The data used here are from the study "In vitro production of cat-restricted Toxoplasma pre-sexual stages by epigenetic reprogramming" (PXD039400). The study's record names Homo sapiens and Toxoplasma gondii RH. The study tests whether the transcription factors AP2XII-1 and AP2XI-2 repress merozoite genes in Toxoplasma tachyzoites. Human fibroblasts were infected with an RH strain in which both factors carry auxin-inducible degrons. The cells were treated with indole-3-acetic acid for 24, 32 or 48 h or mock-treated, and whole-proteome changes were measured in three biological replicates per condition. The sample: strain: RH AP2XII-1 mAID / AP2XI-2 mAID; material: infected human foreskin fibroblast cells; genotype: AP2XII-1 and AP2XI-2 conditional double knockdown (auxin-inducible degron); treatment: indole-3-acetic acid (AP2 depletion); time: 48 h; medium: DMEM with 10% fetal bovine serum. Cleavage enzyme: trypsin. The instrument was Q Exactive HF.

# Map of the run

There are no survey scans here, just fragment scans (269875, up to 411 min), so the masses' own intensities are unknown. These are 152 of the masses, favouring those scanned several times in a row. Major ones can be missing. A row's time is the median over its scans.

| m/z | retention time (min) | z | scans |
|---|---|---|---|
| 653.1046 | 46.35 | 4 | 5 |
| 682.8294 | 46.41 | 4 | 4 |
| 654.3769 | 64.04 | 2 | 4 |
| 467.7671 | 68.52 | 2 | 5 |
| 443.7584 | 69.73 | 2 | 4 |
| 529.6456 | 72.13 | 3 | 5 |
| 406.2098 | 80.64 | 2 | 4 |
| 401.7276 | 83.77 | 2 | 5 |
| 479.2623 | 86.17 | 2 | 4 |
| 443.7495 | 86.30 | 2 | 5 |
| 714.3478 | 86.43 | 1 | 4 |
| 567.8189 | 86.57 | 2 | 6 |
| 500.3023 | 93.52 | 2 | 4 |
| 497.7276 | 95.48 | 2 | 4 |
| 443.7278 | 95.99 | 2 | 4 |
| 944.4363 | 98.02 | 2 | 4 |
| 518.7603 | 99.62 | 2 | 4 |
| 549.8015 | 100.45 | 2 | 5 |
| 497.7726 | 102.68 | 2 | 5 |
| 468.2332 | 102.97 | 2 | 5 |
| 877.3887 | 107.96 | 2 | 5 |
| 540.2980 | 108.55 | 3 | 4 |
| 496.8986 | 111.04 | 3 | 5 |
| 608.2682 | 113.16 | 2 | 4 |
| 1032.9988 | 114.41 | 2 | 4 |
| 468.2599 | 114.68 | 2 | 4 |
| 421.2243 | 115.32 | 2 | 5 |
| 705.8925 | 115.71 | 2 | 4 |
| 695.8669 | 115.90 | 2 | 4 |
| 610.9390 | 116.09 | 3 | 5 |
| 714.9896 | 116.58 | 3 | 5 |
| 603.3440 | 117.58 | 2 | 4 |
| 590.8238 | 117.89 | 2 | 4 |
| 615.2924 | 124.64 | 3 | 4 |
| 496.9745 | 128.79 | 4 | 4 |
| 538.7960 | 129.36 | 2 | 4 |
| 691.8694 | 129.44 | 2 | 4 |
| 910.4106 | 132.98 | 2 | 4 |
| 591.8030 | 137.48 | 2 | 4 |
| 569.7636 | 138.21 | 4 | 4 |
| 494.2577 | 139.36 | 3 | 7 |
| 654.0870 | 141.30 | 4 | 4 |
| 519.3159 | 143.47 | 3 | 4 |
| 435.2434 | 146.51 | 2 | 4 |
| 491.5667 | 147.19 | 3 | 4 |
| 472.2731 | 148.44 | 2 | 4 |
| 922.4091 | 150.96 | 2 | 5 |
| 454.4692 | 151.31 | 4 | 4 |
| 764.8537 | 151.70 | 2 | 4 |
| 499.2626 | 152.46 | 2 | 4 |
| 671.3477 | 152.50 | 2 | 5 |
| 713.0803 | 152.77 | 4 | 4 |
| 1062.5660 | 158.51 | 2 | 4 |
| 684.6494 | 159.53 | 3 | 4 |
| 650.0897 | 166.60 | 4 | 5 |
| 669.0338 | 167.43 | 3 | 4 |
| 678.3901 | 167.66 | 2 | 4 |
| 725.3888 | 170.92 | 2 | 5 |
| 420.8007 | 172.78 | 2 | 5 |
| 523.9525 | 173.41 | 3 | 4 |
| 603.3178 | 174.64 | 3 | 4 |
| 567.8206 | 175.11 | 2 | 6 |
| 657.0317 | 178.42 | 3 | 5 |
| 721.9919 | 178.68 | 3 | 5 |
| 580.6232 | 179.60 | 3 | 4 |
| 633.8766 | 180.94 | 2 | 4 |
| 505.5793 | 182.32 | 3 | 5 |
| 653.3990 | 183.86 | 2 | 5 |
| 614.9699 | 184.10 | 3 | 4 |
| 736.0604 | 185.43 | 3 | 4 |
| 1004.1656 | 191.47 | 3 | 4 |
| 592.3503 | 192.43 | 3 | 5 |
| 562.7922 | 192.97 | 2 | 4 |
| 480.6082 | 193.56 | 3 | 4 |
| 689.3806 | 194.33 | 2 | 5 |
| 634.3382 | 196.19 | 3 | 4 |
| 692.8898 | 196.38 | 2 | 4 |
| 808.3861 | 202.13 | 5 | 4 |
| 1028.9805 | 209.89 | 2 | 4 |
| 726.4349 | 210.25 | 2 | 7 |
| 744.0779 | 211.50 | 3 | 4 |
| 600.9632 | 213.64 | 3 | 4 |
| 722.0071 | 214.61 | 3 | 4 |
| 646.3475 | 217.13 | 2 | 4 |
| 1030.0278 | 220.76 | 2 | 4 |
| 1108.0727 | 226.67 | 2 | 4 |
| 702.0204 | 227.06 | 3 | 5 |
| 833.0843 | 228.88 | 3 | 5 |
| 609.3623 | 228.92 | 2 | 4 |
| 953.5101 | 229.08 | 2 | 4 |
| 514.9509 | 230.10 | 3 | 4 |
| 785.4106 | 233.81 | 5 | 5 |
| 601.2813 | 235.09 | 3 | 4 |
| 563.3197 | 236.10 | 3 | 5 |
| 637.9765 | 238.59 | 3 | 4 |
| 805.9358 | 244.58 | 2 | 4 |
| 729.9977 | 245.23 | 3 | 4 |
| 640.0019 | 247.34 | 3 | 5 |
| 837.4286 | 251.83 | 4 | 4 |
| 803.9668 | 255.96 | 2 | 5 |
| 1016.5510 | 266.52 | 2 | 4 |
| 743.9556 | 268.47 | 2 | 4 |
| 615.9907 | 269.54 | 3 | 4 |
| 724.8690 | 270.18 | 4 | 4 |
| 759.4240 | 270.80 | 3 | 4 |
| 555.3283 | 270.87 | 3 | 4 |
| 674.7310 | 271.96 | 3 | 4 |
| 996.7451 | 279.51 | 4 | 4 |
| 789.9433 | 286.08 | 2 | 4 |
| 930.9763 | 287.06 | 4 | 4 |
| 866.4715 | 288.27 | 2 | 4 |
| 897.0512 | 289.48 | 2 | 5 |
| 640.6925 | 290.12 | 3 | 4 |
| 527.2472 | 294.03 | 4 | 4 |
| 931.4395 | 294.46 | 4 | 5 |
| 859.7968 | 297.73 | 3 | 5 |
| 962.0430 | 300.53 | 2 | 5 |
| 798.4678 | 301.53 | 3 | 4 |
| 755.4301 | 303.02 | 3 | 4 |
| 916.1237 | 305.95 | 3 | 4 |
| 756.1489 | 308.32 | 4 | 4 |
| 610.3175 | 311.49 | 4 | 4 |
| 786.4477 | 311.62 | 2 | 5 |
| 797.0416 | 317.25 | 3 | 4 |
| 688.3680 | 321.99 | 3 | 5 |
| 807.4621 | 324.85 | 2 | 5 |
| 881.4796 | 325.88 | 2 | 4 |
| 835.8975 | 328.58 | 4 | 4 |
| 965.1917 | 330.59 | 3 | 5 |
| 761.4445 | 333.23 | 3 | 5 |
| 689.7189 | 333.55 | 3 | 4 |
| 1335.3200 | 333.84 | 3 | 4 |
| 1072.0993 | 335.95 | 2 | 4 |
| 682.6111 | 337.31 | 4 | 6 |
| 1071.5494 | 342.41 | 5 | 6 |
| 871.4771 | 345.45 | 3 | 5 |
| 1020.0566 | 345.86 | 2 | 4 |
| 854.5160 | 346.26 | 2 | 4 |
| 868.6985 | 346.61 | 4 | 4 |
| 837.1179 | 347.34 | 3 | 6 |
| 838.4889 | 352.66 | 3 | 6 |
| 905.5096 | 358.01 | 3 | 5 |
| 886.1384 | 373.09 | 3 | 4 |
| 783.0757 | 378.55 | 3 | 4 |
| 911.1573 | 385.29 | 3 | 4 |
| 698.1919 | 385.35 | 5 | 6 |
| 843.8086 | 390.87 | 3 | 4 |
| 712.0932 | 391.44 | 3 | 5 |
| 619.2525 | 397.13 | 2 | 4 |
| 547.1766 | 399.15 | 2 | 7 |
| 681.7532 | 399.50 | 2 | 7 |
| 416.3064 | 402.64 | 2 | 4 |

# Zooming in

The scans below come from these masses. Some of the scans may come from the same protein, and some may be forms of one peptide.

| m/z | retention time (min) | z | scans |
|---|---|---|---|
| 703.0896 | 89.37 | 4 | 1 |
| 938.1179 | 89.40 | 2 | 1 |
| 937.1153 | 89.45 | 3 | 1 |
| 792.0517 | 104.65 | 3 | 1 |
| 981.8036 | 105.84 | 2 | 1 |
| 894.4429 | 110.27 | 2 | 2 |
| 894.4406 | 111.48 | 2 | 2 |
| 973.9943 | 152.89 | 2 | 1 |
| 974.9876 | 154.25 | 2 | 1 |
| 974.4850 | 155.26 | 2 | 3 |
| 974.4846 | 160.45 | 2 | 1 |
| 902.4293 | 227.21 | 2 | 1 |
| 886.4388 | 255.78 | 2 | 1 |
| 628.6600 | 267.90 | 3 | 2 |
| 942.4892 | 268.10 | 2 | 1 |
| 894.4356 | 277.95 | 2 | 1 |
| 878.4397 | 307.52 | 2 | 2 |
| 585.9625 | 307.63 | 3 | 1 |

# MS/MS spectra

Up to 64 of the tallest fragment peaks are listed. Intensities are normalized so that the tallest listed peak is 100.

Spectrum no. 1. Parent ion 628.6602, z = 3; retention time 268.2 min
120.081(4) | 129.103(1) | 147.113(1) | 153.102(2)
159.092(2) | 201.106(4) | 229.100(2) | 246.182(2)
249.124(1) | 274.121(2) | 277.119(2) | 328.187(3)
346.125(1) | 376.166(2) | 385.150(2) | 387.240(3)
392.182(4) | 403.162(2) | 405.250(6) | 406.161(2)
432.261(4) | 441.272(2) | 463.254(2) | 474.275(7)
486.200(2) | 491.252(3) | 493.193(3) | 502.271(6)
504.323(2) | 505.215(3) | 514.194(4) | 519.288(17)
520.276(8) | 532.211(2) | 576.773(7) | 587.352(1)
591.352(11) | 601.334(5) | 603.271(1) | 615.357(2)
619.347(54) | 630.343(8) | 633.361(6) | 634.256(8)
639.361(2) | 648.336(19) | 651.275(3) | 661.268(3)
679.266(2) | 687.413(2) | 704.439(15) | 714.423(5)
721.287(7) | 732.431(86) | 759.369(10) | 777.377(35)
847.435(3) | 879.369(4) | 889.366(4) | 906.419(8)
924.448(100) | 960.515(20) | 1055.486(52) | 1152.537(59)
Assignment: KYIDVLPMFEESWVK
Certainty: 99%
Protein: SAG-related sequence SRS19B (TGRH88_009860, A0A7J6KEY5, Toxoplasma gondii)
Assignments: 147.11 -> y1, 246.18 -> y2, 432.26 -> y3, 519.29 -> y4, 648.34 -> y5, 777.38 -> y6, 924.45 -> y7, 1055.49 -> y8, 1152.54 -> y9, 576.77 -> y9^2, 405.25 -> b3, 520.28 -> b4, 619.35 -> b5, 732.43 -> b6, 960.52 -> b8, 129.10 -> y1-H2O, 759.37 -> y6-H2O, 387.24 -> b3-H2O, 502.27 -> b4-H2O, 601.33 -> b5-H2O, 714.42 -> b6-H2O, 591.35 -> a5, 704.44 -> a6, 201.11 -> int PM-CO, 229.10 -> int PM, 249.12 -> int FE-CO, 274.12 -> int SW, 277.12 -> int FE, 328.19 -> int IDV, 346.13 -> int EES, 376.17 -> int PMF, 385.15 -> int ESW-H2O, 392.18 -> int YID, 403.16 -> int ESW, 406.16 -> int FEE, 441.27 -> int IDVL, 491.25 -> int YIDV, 493.19 -> int FEES, 505.22 -> int PMFE, 634.26 -> int PMFEE, 721.29 -> int PMFEES, 120.08 -> immonium F, 159.09 -> immonium W

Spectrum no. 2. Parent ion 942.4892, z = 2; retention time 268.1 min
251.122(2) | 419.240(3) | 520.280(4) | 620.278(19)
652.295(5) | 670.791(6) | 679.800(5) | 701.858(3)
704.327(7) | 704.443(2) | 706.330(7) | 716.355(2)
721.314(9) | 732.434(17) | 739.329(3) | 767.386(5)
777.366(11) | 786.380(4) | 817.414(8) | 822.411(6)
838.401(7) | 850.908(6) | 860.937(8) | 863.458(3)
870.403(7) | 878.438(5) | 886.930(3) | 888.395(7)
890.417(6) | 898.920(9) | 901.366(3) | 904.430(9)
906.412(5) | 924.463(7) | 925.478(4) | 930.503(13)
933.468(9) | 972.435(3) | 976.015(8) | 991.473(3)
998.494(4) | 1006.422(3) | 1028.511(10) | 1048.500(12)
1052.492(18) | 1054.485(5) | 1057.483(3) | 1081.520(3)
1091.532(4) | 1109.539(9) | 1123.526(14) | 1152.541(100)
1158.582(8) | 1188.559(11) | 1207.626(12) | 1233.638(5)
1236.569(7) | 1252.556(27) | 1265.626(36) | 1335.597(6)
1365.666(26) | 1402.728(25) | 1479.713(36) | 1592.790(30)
The same neutral mass as scan 1, at another charge and at about the same time. Shared peaks include scan 1's b4, b6, y6, y7 and y9.
Assignment: KYIDVLPMFEESWVK
Certainty: 99%
Protein: SAG-related sequence SRS19B (TGRH88_009860, A0A7J6KEY5, Toxoplasma gondii)
Assignments: 777.37 -> y6, 924.46 -> y7, 1152.54 -> y9, 1265.63 -> y10, 1479.71 -> y12, 1592.79 -> y13, 878.44 -> y14^2, 520.28 -> b4, 732.43 -> b6, 1365.67 -> b11, 933.47 -> p-H2O^2
Likely co-fragmented peptide: MFFGGDDDFGPFGSVGM(+15.99)GSHSNFPFR, charge 3, m/z 943.40; its peaks: 419.24 -> y3, 767.39 -> y6, 991.47 -> y8, 1048.50 -> y9, 1252.56 -> y11

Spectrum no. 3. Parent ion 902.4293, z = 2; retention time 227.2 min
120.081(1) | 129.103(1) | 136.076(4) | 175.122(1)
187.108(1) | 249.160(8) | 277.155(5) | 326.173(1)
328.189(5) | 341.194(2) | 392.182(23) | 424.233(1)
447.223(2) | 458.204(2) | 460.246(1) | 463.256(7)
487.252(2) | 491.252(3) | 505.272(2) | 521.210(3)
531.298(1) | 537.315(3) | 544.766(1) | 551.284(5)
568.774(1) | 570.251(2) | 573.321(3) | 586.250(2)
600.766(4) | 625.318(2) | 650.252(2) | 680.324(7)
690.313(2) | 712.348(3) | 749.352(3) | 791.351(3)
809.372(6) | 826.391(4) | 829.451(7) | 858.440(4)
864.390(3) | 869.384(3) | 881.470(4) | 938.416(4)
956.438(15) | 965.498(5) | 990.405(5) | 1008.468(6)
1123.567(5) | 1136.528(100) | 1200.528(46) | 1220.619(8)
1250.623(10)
Assignment: YIDVLPM(+15.99)FEESW(+31.99)VK
Certainty: 85%
Other candidates: none of these, 15%
Protein: SAG-related sequence SRS19B (TGRH88_009860, A0A7J6KEY5, Toxoplasma gondii)
Assignments: 551.28 -> y4, 680.32 -> y5, 809.37 -> y6, 956.44 -> y7, 1200.53 -> y9, 600.77 -> y9^2, 277.16 -> b2, 392.18 -> b3, 491.25 -> b4, 129.10 -> y1-H2O, 447.22 -> y3-NH3, 791.35 -> y6-H2O, 1136.53 -> y9-CH4SO, 249.16 -> a2, 463.26 -> a4, 328.19 -> int IDV, 521.21 -> int PM(+15.99)FE, 650.25 -> int PM(+15.99)FEE, 120.08 -> immonium F, 136.08 -> immonium Y

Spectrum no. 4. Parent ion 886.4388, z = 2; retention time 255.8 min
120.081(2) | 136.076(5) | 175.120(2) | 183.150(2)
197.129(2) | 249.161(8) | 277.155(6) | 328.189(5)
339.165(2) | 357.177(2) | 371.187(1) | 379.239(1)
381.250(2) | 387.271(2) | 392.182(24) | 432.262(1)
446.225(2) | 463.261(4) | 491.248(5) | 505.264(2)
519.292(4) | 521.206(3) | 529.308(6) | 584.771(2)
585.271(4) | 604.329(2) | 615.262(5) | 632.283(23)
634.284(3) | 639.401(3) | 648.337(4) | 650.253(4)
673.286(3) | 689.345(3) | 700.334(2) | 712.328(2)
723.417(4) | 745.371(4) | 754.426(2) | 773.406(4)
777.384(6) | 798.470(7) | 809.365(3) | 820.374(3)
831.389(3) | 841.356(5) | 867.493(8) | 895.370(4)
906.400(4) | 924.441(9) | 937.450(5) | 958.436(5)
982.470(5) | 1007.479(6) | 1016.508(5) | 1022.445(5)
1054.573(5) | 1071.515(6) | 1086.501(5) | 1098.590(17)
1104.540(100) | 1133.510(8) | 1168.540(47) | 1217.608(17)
Against scan 3, this peptide measures about 31.98 Da lighter. Recurring here: that scan's b2, b3 and b4. Shifted by that mass: scan 3's y4 to 519.29, y5 to 648.34, y6 to 777.38, y7 to 924.44, y9 to 1168.54.
Assignment: YIDVLPM(+15.99)FEESWVK
Certainty: 99%
Protein: SAG-related sequence SRS19B (TGRH88_009860, A0A7J6KEY5, Toxoplasma gondii)
Assignments: 432.26 -> y3, 519.29 -> y4, 648.34 -> y5, 777.38 -> y6, 924.44 -> y7, 1168.54 -> y9, 584.77 -> y9^2, 277.16 -> b2, 392.18 -> b3, 491.25 -> b4, 604.33 -> b5, 1007.48 -> y8-CH4SO, 1104.54 -> y9-CH4SO, 249.16 -> a2, 328.19 -> int IDV, 521.21 -> int PM(+15.99)FE, 650.25 -> int PM(+15.99)FEE, 120.08 -> immonium F, 136.08 -> immonium Y

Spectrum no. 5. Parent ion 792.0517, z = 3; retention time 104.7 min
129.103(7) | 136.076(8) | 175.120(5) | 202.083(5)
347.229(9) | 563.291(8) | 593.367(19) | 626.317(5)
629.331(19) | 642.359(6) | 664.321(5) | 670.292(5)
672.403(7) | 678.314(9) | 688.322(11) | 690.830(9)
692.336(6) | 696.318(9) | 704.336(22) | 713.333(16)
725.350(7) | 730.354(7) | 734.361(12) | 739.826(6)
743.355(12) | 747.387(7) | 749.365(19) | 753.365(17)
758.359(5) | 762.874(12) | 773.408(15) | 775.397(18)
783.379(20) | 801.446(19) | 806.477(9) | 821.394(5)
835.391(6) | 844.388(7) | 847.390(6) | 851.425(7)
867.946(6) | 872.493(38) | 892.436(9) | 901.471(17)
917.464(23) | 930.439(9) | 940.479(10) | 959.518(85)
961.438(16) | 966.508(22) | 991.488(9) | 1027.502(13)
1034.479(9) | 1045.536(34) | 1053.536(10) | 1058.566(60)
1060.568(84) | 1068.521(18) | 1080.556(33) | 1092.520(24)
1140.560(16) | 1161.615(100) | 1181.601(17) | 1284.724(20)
Assignment: SNAADKTFGEATTNC(+57.02)NVFVTVK
Certainty: 90%
Protein: SAG-related sequence SRS19B (TGRH88_009860, A0A7J6KEY5, Toxoplasma gondii)
Assignments: 347.23 -> y3, 593.37 -> y5, 806.48 -> y7, 966.51 -> y8, 1080.56 -> y9, 1181.60 -> y10, 202.08 -> b2, 688.32 -> b7, 835.39 -> b8, 129.10 -> y1-H2O

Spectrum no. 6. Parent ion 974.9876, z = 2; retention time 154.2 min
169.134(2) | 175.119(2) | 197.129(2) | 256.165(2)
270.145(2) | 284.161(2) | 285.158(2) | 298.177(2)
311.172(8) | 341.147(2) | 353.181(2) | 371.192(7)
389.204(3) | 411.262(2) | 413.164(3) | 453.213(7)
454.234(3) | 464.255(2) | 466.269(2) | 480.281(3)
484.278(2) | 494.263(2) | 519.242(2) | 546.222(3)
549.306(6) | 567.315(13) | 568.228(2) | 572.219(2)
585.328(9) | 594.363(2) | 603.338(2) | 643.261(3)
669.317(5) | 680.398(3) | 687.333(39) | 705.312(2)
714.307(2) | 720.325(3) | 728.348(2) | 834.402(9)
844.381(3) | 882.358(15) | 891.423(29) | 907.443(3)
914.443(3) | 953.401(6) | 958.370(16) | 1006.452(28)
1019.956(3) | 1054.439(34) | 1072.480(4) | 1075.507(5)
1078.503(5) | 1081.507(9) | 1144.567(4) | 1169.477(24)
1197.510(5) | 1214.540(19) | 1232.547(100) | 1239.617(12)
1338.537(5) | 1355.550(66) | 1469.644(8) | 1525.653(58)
Assignment: SSLTLTIPEN(+0.98)GFPAEDQK as its M+1 isotope
Certainty: 90%
Protein: SAG-related sequence SRS19B (TGRH88_009860, A0A7J6KEY5, Toxoplasma gondii)
Assignments: 519.24 -> y4, 687.33 -> y6, 834.40 -> y7, 891.42 -> y8, 1006.45 -> y9, 1232.55 -> y11, 389.20 -> b4, 603.34 -> b6, 669.32 -> y6-H2O, 1214.54 -> y11-H2O, 270.15 -> b3-H2O, 371.19 -> b4-H2O, 484.28 -> b5-H2O, 585.33 -> b6-H2O, 546.22 -> int PEN(+0.98)GF

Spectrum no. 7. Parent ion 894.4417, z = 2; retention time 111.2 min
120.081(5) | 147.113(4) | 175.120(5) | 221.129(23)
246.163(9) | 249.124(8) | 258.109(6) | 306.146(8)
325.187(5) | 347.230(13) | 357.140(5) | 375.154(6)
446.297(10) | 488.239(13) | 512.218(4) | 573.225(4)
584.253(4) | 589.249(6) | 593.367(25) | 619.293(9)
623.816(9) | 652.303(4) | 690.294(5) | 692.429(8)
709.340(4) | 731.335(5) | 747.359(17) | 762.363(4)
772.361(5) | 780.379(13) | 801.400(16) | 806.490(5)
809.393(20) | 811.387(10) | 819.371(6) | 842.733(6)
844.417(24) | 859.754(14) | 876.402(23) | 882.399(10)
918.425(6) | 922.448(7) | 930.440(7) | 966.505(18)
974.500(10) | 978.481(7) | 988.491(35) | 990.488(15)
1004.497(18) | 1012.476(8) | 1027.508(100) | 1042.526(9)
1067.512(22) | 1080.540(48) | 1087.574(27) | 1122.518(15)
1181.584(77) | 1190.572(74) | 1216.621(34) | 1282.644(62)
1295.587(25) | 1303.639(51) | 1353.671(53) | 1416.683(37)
Relative to scan 5, this peptide measures about 586.26 Da lighter. The peaks in common include that scan's y3, y5, y7, y8, y9 and y10. Moved by the same mass: that scan's b8 to 249.12 (b2 here).
Assignment: TFGEATTNC(+57.02)NVFVTVK
Certainty: 99%
Protein: SAG-related sequence SRS19B (TGRH88_009860, A0A7J6KEY5, Toxoplasma gondii)
Assignments: 147.11 -> y1, 347.23 -> y3, 446.30 -> y4, 593.37 -> y5, 692.43 -> y6, 806.49 -> y7, 966.51 -> y8, 1080.54 -> y9, 1181.58 -> y10, 1282.64 -> y11, 1353.67 -> y12, 249.12 -> b2, 306.15 -> b3, 221.13 -> a2, 258.11 -> int GEA, 120.08 -> immonium F

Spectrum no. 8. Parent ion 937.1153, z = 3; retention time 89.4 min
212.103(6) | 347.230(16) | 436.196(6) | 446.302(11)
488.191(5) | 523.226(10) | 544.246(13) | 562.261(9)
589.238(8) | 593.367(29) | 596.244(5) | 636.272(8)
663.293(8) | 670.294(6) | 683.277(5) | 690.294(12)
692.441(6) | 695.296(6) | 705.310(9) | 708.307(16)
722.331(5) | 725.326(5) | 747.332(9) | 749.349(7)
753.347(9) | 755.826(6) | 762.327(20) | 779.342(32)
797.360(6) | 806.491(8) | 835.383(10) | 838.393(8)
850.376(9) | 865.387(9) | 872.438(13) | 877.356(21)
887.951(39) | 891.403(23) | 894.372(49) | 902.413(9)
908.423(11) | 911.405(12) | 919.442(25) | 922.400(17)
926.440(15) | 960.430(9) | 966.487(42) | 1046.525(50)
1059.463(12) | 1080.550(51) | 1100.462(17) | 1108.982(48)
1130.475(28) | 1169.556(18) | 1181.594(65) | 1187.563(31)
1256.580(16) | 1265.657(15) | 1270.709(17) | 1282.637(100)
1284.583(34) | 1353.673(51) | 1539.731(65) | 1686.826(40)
Relative to scan 5, the neutral mass is about 435.19 Da heavier. The peaks in common include scan 5's y3, y5, y7, y9 and y10.
Assignment: NPSHSNAADKTFGEATTNC(+57.02)NVFVTVK
Certainty: 99%
Protein: SAG-related sequence SRS19B (TGRH88_009860, A0A7J6KEY5, Toxoplasma gondii)
Assignments: 347.23 -> y3, 446.30 -> y4, 593.37 -> y5, 692.44 -> y6, 806.49 -> y7, 1080.55 -> y9, 1181.59 -> y10, 1282.64 -> y11, 1353.67 -> y12, 1539.73 -> y14, 1686.83 -> y15, 1187.56 -> y22^2, 212.10 -> b2, 436.20 -> b4, 523.23 -> b5, 708.31 -> b7, 779.34 -> b8, 894.37 -> b9, 562.26 -> b11^2, 865.39 -> b17^2, 922.40 -> b18^2, 1059.46 -> b20^2, 1108.98 -> b21^2, 835.38 -> y15-NH3^2, 690.29 -> b7-H2O, 762.33 -> b8-NH3, 877.36 -> b9-NH3, 755.83 -> b15-NH3^2, 1100.46 -> b21-NH3^2, 488.19 -> int NC(+57.02)NV

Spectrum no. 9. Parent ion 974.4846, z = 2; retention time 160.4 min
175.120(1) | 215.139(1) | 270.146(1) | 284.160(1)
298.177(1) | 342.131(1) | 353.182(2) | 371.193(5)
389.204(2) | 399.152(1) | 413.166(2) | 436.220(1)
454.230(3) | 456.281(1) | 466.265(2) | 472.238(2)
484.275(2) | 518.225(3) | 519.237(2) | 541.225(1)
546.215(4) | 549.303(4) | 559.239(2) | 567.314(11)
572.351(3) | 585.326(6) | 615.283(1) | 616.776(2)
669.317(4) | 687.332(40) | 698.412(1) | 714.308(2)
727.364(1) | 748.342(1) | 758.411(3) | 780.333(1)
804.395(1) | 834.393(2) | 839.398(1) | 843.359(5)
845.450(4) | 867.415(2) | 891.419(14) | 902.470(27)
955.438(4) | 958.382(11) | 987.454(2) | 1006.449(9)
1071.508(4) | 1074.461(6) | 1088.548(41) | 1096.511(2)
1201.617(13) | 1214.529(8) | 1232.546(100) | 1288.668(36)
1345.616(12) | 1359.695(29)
Assignment: SSLTLTIPEN(+0.98)GFPAEDQK
Certainty: 90%
Protein: SAG-related sequence SRS19B (TGRH88_009860, A0A7J6KEY5, Toxoplasma gondii)
Assignments: 519.24 -> y4, 687.33 -> y6, 834.39 -> y7, 891.42 -> y8, 1006.45 -> y9, 1232.55 -> y11, 616.78 -> y11^2, 389.20 -> b4, 669.32 -> y6-H2O, 559.24 -> y10-H2O^2, 1214.53 -> y11-H2O, 270.15 -> b3-H2O, 371.19 -> b4-H2O, 484.28 -> b5-H2O, 585.33 -> b6-H2O, 698.41 -> b7-H2O, 215.14 -> int LT, 342.13 -> int PEN(+0.98), 399.15 -> int PEN(+0.98)G, 413.17 -> int PAED, 541.23 -> int PAEDQ

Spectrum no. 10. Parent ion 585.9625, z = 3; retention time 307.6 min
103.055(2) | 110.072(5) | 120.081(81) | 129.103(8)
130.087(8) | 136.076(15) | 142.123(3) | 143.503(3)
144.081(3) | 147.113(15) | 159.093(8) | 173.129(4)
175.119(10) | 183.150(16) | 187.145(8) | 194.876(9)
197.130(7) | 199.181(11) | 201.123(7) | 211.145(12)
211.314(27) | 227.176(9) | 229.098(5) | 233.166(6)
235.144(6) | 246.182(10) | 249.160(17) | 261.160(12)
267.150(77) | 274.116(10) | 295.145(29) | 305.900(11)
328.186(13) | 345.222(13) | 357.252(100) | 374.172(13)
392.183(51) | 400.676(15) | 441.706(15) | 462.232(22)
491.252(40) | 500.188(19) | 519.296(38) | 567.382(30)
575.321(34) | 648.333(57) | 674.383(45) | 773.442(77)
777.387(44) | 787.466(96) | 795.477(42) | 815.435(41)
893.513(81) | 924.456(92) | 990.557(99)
Relative to scan 4, the neutral mass is about 16.00 Da lighter. Recurring here: that scan's b3, b4, y4, y5, y6 and y7.
Assignment: YIDVLPMFEESWVK
Certainty: 99%
Protein: SAG-related sequence SRS19B (TGRH88_009860, A0A7J6KEY5, Toxoplasma gondii)
Assignments: 147.11 -> y1, 246.18 -> y2, 519.30 -> y4, 648.33 -> y5, 777.39 -> y6, 924.46 -> y7, 392.18 -> b3, 491.25 -> b4, 129.10 -> y1-H2O, 130.09 -> y1-NH3, 374.17 -> b3-H2O, 249.16 -> a2, 328.19 -> int IDV, 120.08 -> immonium F, 136.08 -> immonium Y, 159.09 -> immonium W

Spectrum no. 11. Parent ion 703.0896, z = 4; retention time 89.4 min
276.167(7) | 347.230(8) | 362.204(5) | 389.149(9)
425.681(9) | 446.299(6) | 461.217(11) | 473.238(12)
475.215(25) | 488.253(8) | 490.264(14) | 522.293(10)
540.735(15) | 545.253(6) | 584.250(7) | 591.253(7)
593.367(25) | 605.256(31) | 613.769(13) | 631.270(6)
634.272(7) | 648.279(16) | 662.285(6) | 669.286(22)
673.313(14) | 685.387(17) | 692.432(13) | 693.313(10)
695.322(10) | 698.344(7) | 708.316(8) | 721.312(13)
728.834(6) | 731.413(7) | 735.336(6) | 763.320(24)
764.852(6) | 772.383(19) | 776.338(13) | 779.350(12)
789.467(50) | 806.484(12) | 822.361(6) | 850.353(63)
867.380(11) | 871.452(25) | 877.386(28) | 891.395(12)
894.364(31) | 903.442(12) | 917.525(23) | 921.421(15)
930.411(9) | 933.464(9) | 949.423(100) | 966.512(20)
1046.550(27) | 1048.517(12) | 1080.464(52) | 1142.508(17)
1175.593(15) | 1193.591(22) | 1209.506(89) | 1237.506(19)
The same neutral mass as scan 8, in a different charge state and at about the same time. Recurring here: that scan's b7, b8, b9, y3, y4, y5, y6 and y7.
Assignment: NPSHSNAADKTFGEATTNC(+57.02)NVFVTVK
Certainty: 90%
Protein: SAG-related sequence SRS19B (TGRH88_009860, A0A7J6KEY5, Toxoplasma gondii)
Assignments: 347.23 -> y3, 446.30 -> y4, 593.37 -> y5, 692.43 -> y6, 806.48 -> y7, 966.51 -> y8, 708.32 -> b7, 779.35 -> b8, 894.36 -> b9, 728.83 -> b14^2

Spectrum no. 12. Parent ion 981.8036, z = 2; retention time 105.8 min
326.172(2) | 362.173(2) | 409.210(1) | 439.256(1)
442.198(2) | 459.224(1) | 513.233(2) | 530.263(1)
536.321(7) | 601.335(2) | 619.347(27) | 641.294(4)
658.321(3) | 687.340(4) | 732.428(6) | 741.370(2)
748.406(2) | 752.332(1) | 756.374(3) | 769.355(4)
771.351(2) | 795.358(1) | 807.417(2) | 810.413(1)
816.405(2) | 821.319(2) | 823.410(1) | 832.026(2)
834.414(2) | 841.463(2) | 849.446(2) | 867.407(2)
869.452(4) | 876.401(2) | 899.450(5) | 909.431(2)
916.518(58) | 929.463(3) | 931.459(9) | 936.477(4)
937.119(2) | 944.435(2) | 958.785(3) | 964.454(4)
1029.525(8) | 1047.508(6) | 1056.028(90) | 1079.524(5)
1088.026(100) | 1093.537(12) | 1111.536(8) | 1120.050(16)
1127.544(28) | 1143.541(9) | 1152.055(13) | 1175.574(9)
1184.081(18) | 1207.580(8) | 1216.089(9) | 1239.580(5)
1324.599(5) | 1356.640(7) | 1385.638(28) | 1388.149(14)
Assignment: none found

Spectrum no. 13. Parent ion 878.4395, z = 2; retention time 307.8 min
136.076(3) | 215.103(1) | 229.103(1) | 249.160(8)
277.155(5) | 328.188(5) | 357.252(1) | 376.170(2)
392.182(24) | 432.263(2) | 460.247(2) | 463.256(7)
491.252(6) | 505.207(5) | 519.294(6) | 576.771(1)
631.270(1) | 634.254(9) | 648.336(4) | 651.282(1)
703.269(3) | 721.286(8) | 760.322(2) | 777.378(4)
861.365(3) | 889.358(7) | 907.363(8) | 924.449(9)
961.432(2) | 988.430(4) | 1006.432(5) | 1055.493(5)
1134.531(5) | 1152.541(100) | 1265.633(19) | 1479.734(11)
The same neutral mass as scan 10, at another charge and at about the same time. The peaks in common include scan 10's b3, b4, y4, y5, y6 and y7.
Assignment: YIDVLPMFEESWVK
Certainty: 99%
Protein: SAG-related sequence SRS19B (TGRH88_009860, A0A7J6KEY5, Toxoplasma gondii)
Assignments: 432.26 -> y3, 519.29 -> y4, 648.34 -> y5, 777.38 -> y6, 924.45 -> y7, 1055.49 -> y8, 1152.54 -> y9, 576.77 -> y9^2, 1265.63 -> y10, 1479.73 -> y12, 277.16 -> b2, 392.18 -> b3, 491.25 -> b4, 1134.53 -> y9-H2O, 249.16 -> a2, 463.26 -> a4, 215.10 -> int DV, 229.10 -> int PM, 328.19 -> int IDV, 376.17 -> int PMF, 634.25 -> int PMFEE, 721.29 -> int PMFEES, 136.08 -> immonium Y

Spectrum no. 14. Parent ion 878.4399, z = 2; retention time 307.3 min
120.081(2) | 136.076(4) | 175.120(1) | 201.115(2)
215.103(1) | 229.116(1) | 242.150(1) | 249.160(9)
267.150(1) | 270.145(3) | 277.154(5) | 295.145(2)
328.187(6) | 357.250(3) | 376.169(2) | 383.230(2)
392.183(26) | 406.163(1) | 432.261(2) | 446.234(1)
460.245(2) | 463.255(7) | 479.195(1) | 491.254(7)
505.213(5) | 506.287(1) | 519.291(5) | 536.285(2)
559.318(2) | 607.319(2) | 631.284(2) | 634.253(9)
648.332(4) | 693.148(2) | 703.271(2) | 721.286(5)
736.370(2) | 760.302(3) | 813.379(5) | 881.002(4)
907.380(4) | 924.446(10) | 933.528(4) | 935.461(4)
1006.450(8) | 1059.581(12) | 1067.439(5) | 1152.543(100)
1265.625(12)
Same neutral mass as scan 10, in a different charge state and at about the same time. Recurring here: that scan's b3, b4, y4, y5 and y7.
Assignment: YIDVLPMFEESWVK
Certainty: 99%
Protein: SAG-related sequence SRS19B (TGRH88_009860, A0A7J6KEY5, Toxoplasma gondii)
Assignments: 432.26 -> y3, 519.29 -> y4, 648.33 -> y5, 924.45 -> y7, 1152.54 -> y9, 1265.63 -> y10, 277.15 -> b2, 392.18 -> b3, 491.25 -> b4, 249.16 -> a2, 463.26 -> a4, 215.10 -> int DV, 328.19 -> int IDV, 376.17 -> int PMF, 406.16 -> int FEE, 505.21 -> int PMFE, 634.25 -> int PMFEE, 721.29 -> int PMFEES, 120.08 -> immonium F, 136.08 -> immonium Y

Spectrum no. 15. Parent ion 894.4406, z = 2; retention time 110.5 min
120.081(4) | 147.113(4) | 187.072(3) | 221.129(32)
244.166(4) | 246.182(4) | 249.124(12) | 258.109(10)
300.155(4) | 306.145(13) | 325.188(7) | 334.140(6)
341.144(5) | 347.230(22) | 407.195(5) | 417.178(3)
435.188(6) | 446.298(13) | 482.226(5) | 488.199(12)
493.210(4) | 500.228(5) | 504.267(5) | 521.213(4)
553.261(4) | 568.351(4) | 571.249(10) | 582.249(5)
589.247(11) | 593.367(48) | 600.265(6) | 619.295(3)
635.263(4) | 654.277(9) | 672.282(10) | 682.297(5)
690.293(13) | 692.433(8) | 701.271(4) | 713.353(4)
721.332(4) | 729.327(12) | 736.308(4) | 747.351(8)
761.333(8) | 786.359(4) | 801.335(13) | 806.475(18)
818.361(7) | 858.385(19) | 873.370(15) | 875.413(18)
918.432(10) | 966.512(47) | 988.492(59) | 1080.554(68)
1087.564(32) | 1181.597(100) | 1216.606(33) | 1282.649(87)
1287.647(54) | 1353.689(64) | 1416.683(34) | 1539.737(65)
The same precursor as scan 7. The peaks in common include scan 7's y5, y6, y7, y8, y9, y10, y11 and y12.
Assignment: TFGEATTNC(+57.02)NVFVTVK
Certainty: 99%
Protein: SAG-related sequence SRS19B (TGRH88_009860, A0A7J6KEY5, Toxoplasma gondii)
Assignments: 147.11 -> y1, 246.18 -> y2, 347.23 -> y3, 446.30 -> y4, 593.37 -> y5, 692.43 -> y6, 806.48 -> y7, 966.51 -> y8, 1080.55 -> y9, 1181.60 -> y10, 1282.65 -> y11, 1353.69 -> y12, 1539.74 -> y14, 249.12 -> b2, 306.15 -> b3, 435.19 -> b4, 417.18 -> b4-H2O, 221.13 -> a2, 407.20 -> a4, 187.07 -> int GE, 258.11 -> int GEA, 334.14 -> int FGE, 120.08 -> immonium F

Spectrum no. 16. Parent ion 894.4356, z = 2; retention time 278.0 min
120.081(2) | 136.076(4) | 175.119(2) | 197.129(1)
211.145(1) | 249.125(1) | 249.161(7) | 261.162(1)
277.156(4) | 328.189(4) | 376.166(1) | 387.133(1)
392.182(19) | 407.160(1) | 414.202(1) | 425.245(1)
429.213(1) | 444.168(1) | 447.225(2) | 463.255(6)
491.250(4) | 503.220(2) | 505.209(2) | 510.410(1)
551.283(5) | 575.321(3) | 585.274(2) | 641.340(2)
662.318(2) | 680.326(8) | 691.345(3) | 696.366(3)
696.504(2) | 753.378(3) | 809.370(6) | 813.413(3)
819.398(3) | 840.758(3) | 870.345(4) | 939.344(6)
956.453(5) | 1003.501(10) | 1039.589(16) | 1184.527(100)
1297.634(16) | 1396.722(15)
Compared with scan 3, the neutral mass is about 15.99 Da lighter. Shared peaks include that scan's b2, b3, b4, y4, y5 and y6. Moved by the same mass: that scan's y9 to 1184.53.
Assignment: YIDVLPMFEESW(+31.99)VK
Certainty: 85%
Other candidates: none of these, 15%
Protein: SAG-related sequence SRS19B (TGRH88_009860, A0A7J6KEY5, Toxoplasma gondii)
Assignments: 551.28 -> y4, 680.33 -> y5, 809.37 -> y6, 1184.53 -> y9, 277.16 -> b2, 392.18 -> b3, 491.25 -> b4, 447.23 -> y3-NH3, 662.32 -> y5-H2O, 249.16 -> a2, 463.26 -> a4, 211.15 -> int LP, 328.19 -> int IDV, 505.21 -> int PMFE, 120.08 -> immonium F, 136.08 -> immonium Y

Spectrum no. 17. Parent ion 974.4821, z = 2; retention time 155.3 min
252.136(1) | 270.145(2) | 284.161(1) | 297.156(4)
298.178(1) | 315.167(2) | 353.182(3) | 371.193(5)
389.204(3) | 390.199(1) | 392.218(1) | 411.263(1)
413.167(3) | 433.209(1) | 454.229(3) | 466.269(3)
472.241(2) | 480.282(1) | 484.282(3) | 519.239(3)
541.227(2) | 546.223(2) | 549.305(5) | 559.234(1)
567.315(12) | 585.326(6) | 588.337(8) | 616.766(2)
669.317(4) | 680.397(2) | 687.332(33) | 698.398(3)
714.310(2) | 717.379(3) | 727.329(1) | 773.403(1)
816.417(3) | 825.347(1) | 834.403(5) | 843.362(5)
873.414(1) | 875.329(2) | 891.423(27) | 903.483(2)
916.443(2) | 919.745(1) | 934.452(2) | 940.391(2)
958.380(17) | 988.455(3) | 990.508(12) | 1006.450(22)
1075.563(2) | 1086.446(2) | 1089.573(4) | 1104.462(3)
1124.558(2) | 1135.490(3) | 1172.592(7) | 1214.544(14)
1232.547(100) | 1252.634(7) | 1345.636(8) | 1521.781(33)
Same precursor as scan 9, but 5 min earlier. Shared peaks include scan 9's b4, y4, y6, y7, y8, y9 and y11.
Assignment: SSLTLTIPEN(+0.98)GFPAEDQK
Certainty: 99%
Protein: SAG-related sequence SRS19B (TGRH88_009860, A0A7J6KEY5, Toxoplasma gondii)
Assignments: 390.20 -> y3, 519.24 -> y4, 687.33 -> y6, 834.40 -> y7, 891.42 -> y8, 1006.45 -> y9, 1135.49 -> y10, 1232.55 -> y11, 1345.64 -> y12, 389.20 -> b4, 669.32 -> y6-H2O, 873.41 -> y8-H2O, 1214.54 -> y11-H2O, 270.15 -> b3-H2O, 371.19 -> b4-H2O, 484.28 -> b5-H2O, 585.33 -> b6-H2O, 413.17 -> int PAED, 541.23 -> int PAEDQ, 546.22 -> int PEN(+0.98)GF

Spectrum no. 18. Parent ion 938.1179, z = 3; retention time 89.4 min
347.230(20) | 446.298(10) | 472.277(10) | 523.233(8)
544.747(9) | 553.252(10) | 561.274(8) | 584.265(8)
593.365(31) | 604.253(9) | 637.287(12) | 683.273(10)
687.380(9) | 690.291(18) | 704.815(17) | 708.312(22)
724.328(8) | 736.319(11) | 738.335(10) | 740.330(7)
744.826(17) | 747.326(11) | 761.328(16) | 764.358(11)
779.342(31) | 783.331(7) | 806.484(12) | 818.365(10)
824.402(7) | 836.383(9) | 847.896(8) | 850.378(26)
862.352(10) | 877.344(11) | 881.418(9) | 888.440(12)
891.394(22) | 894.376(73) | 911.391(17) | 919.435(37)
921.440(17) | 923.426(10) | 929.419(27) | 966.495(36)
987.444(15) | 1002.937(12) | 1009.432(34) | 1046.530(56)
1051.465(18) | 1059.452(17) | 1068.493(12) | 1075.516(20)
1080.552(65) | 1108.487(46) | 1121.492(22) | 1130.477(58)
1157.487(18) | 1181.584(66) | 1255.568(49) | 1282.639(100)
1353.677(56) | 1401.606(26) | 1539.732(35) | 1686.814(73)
Assignment: NPSHSNAADKTFGEATTNC(+57.02)NVFVTVK as its M+3 isotope
Certainty: 99%
Protein: SAG-related sequence SRS19B (TGRH88_009860, A0A7J6KEY5, Toxoplasma gondii)
Assignments: 347.23 -> y3, 446.30 -> y4, 593.37 -> y5, 806.48 -> y7, 966.50 -> y8, 1080.55 -> y9, 1181.58 -> y10, 1282.64 -> y11, 1353.68 -> y12, 1539.73 -> y14, 1686.81 -> y15, 523.23 -> b5, 708.31 -> b7, 779.34 -> b8, 894.38 -> b9, 764.36 -> b15^2, 1059.45 -> b20^2, 690.29 -> b7-H2O, 761.33 -> b8-H2O, 877.34 -> b9-NH3, 553.25 -> b11-H2O^2

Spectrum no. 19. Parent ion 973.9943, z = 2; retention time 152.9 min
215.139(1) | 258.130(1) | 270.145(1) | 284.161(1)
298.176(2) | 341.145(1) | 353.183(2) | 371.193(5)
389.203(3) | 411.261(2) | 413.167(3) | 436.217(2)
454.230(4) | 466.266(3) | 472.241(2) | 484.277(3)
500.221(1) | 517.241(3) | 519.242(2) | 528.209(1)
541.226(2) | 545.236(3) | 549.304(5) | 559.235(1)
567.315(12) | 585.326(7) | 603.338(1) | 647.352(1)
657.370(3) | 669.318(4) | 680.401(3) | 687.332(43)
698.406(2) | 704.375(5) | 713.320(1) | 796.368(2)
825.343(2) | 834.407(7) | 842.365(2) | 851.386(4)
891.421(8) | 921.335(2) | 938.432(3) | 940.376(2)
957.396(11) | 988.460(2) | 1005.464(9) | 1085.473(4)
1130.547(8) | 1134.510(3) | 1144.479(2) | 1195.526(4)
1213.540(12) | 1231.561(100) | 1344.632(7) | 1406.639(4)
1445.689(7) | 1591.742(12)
Relative to scan 17, the neutral mass is about 0.98 Da lighter. The peaks in common include scan 17's b4, y4, y6, y7 and y8. Shifted by that mass: that scan's y9 to 1005.46, y10 to 1134.51, y11 to 1231.56, y12 to 1344.63.
Assignment: SSLTLTIPENGFPAEDQK
Certainty: 99%
Protein: SAG-related sequence SRS19B (TGRH88_009860, A0A7J6KEY5, Toxoplasma gondii)
Assignments: 519.24 -> y4, 687.33 -> y6, 834.41 -> y7, 891.42 -> y8, 1005.46 -> y9, 1134.51 -> y10, 1231.56 -> y11, 1344.63 -> y12, 1445.69 -> y13, 389.20 -> b4, 603.34 -> b6, 669.32 -> y6-H2O, 1213.54 -> y11-H2O, 270.15 -> b3-H2O, 371.19 -> b4-H2O, 484.28 -> b5-H2O, 585.33 -> b6-H2O, 698.41 -> b7-H2O, 215.14 -> int LT, 341.15 -> int PEN, 413.17 -> int PAED, 454.23 -> int IPEN, 541.23 -> int PAEDQ, 545.24 -> int PENGF

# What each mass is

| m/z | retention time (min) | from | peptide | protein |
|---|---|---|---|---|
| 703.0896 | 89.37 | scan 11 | NPSHSNAADKTFGEATTNC(+57.02)NVFVTVK | SAG-related sequence SRS19B (A0A7J6KEY5) |
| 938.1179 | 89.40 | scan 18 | NPSHSNAADKTFGEATTNC(+57.02)NVFVTVK as its M+3 isotope | SAG-related sequence SRS19B (A0A7J6KEY5) |
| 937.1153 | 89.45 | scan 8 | NPSHSNAADKTFGEATTNC(+57.02)NVFVTVK | SAG-related sequence SRS19B (A0A7J6KEY5) |
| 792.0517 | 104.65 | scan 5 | SNAADKTFGEATTNC(+57.02)NVFVTVK | SAG-related sequence SRS19B (A0A7J6KEY5) |
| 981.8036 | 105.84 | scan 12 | not assigned | - |
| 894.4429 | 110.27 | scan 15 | TFGEATTNC(+57.02)NVFVTVK | SAG-related sequence SRS19B (A0A7J6KEY5) |
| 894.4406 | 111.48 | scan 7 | TFGEATTNC(+57.02)NVFVTVK | SAG-related sequence SRS19B (A0A7J6KEY5) |
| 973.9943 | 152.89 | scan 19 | SSLTLTIPENGFPAEDQK | SAG-related sequence SRS19B (A0A7J6KEY5) |
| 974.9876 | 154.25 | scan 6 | SSLTLTIPEN(+0.98)GFPAEDQK as its M+1 isotope | SAG-related sequence SRS19B (A0A7J6KEY5) |
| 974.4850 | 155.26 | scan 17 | SSLTLTIPEN(+0.98)GFPAEDQK | SAG-related sequence SRS19B (A0A7J6KEY5) |
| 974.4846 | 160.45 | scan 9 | SSLTLTIPEN(+0.98)GFPAEDQK | SAG-related sequence SRS19B (A0A7J6KEY5) |
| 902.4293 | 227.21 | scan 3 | YIDVLPM(+15.99)FEESW(+31.99)VK | SAG-related sequence SRS19B (A0A7J6KEY5) |
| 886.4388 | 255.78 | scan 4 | YIDVLPM(+15.99)FEESWVK | SAG-related sequence SRS19B (A0A7J6KEY5) |
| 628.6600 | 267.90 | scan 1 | KYIDVLPMFEESWVK | SAG-related sequence SRS19B (A0A7J6KEY5) |
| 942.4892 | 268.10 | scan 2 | KYIDVLPMFEESWVK | SAG-related sequence SRS19B (A0A7J6KEY5) |
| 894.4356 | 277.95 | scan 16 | YIDVLPMFEESW(+31.99)VK | SAG-related sequence SRS19B (A0A7J6KEY5) |
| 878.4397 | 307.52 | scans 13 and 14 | YIDVLPMFEESWVK | SAG-related sequence SRS19B (A0A7J6KEY5) |
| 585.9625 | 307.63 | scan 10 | YIDVLPMFEESWVK | SAG-related sequence SRS19B (A0A7J6KEY5) |

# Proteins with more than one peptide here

- Scans 1, 2, 3, 4, 5, 6, 7, 8, 9, 10, 11, 13, 14, 15, 16, 17, 18 and 19: 6 peptides of SAG-related sequence SRS19B (TGRH88_009860, A0A7J6KEY5, Toxoplasma gondii). These scans cover residues 291-305, 311-328 and 341-366 of its 398 residues.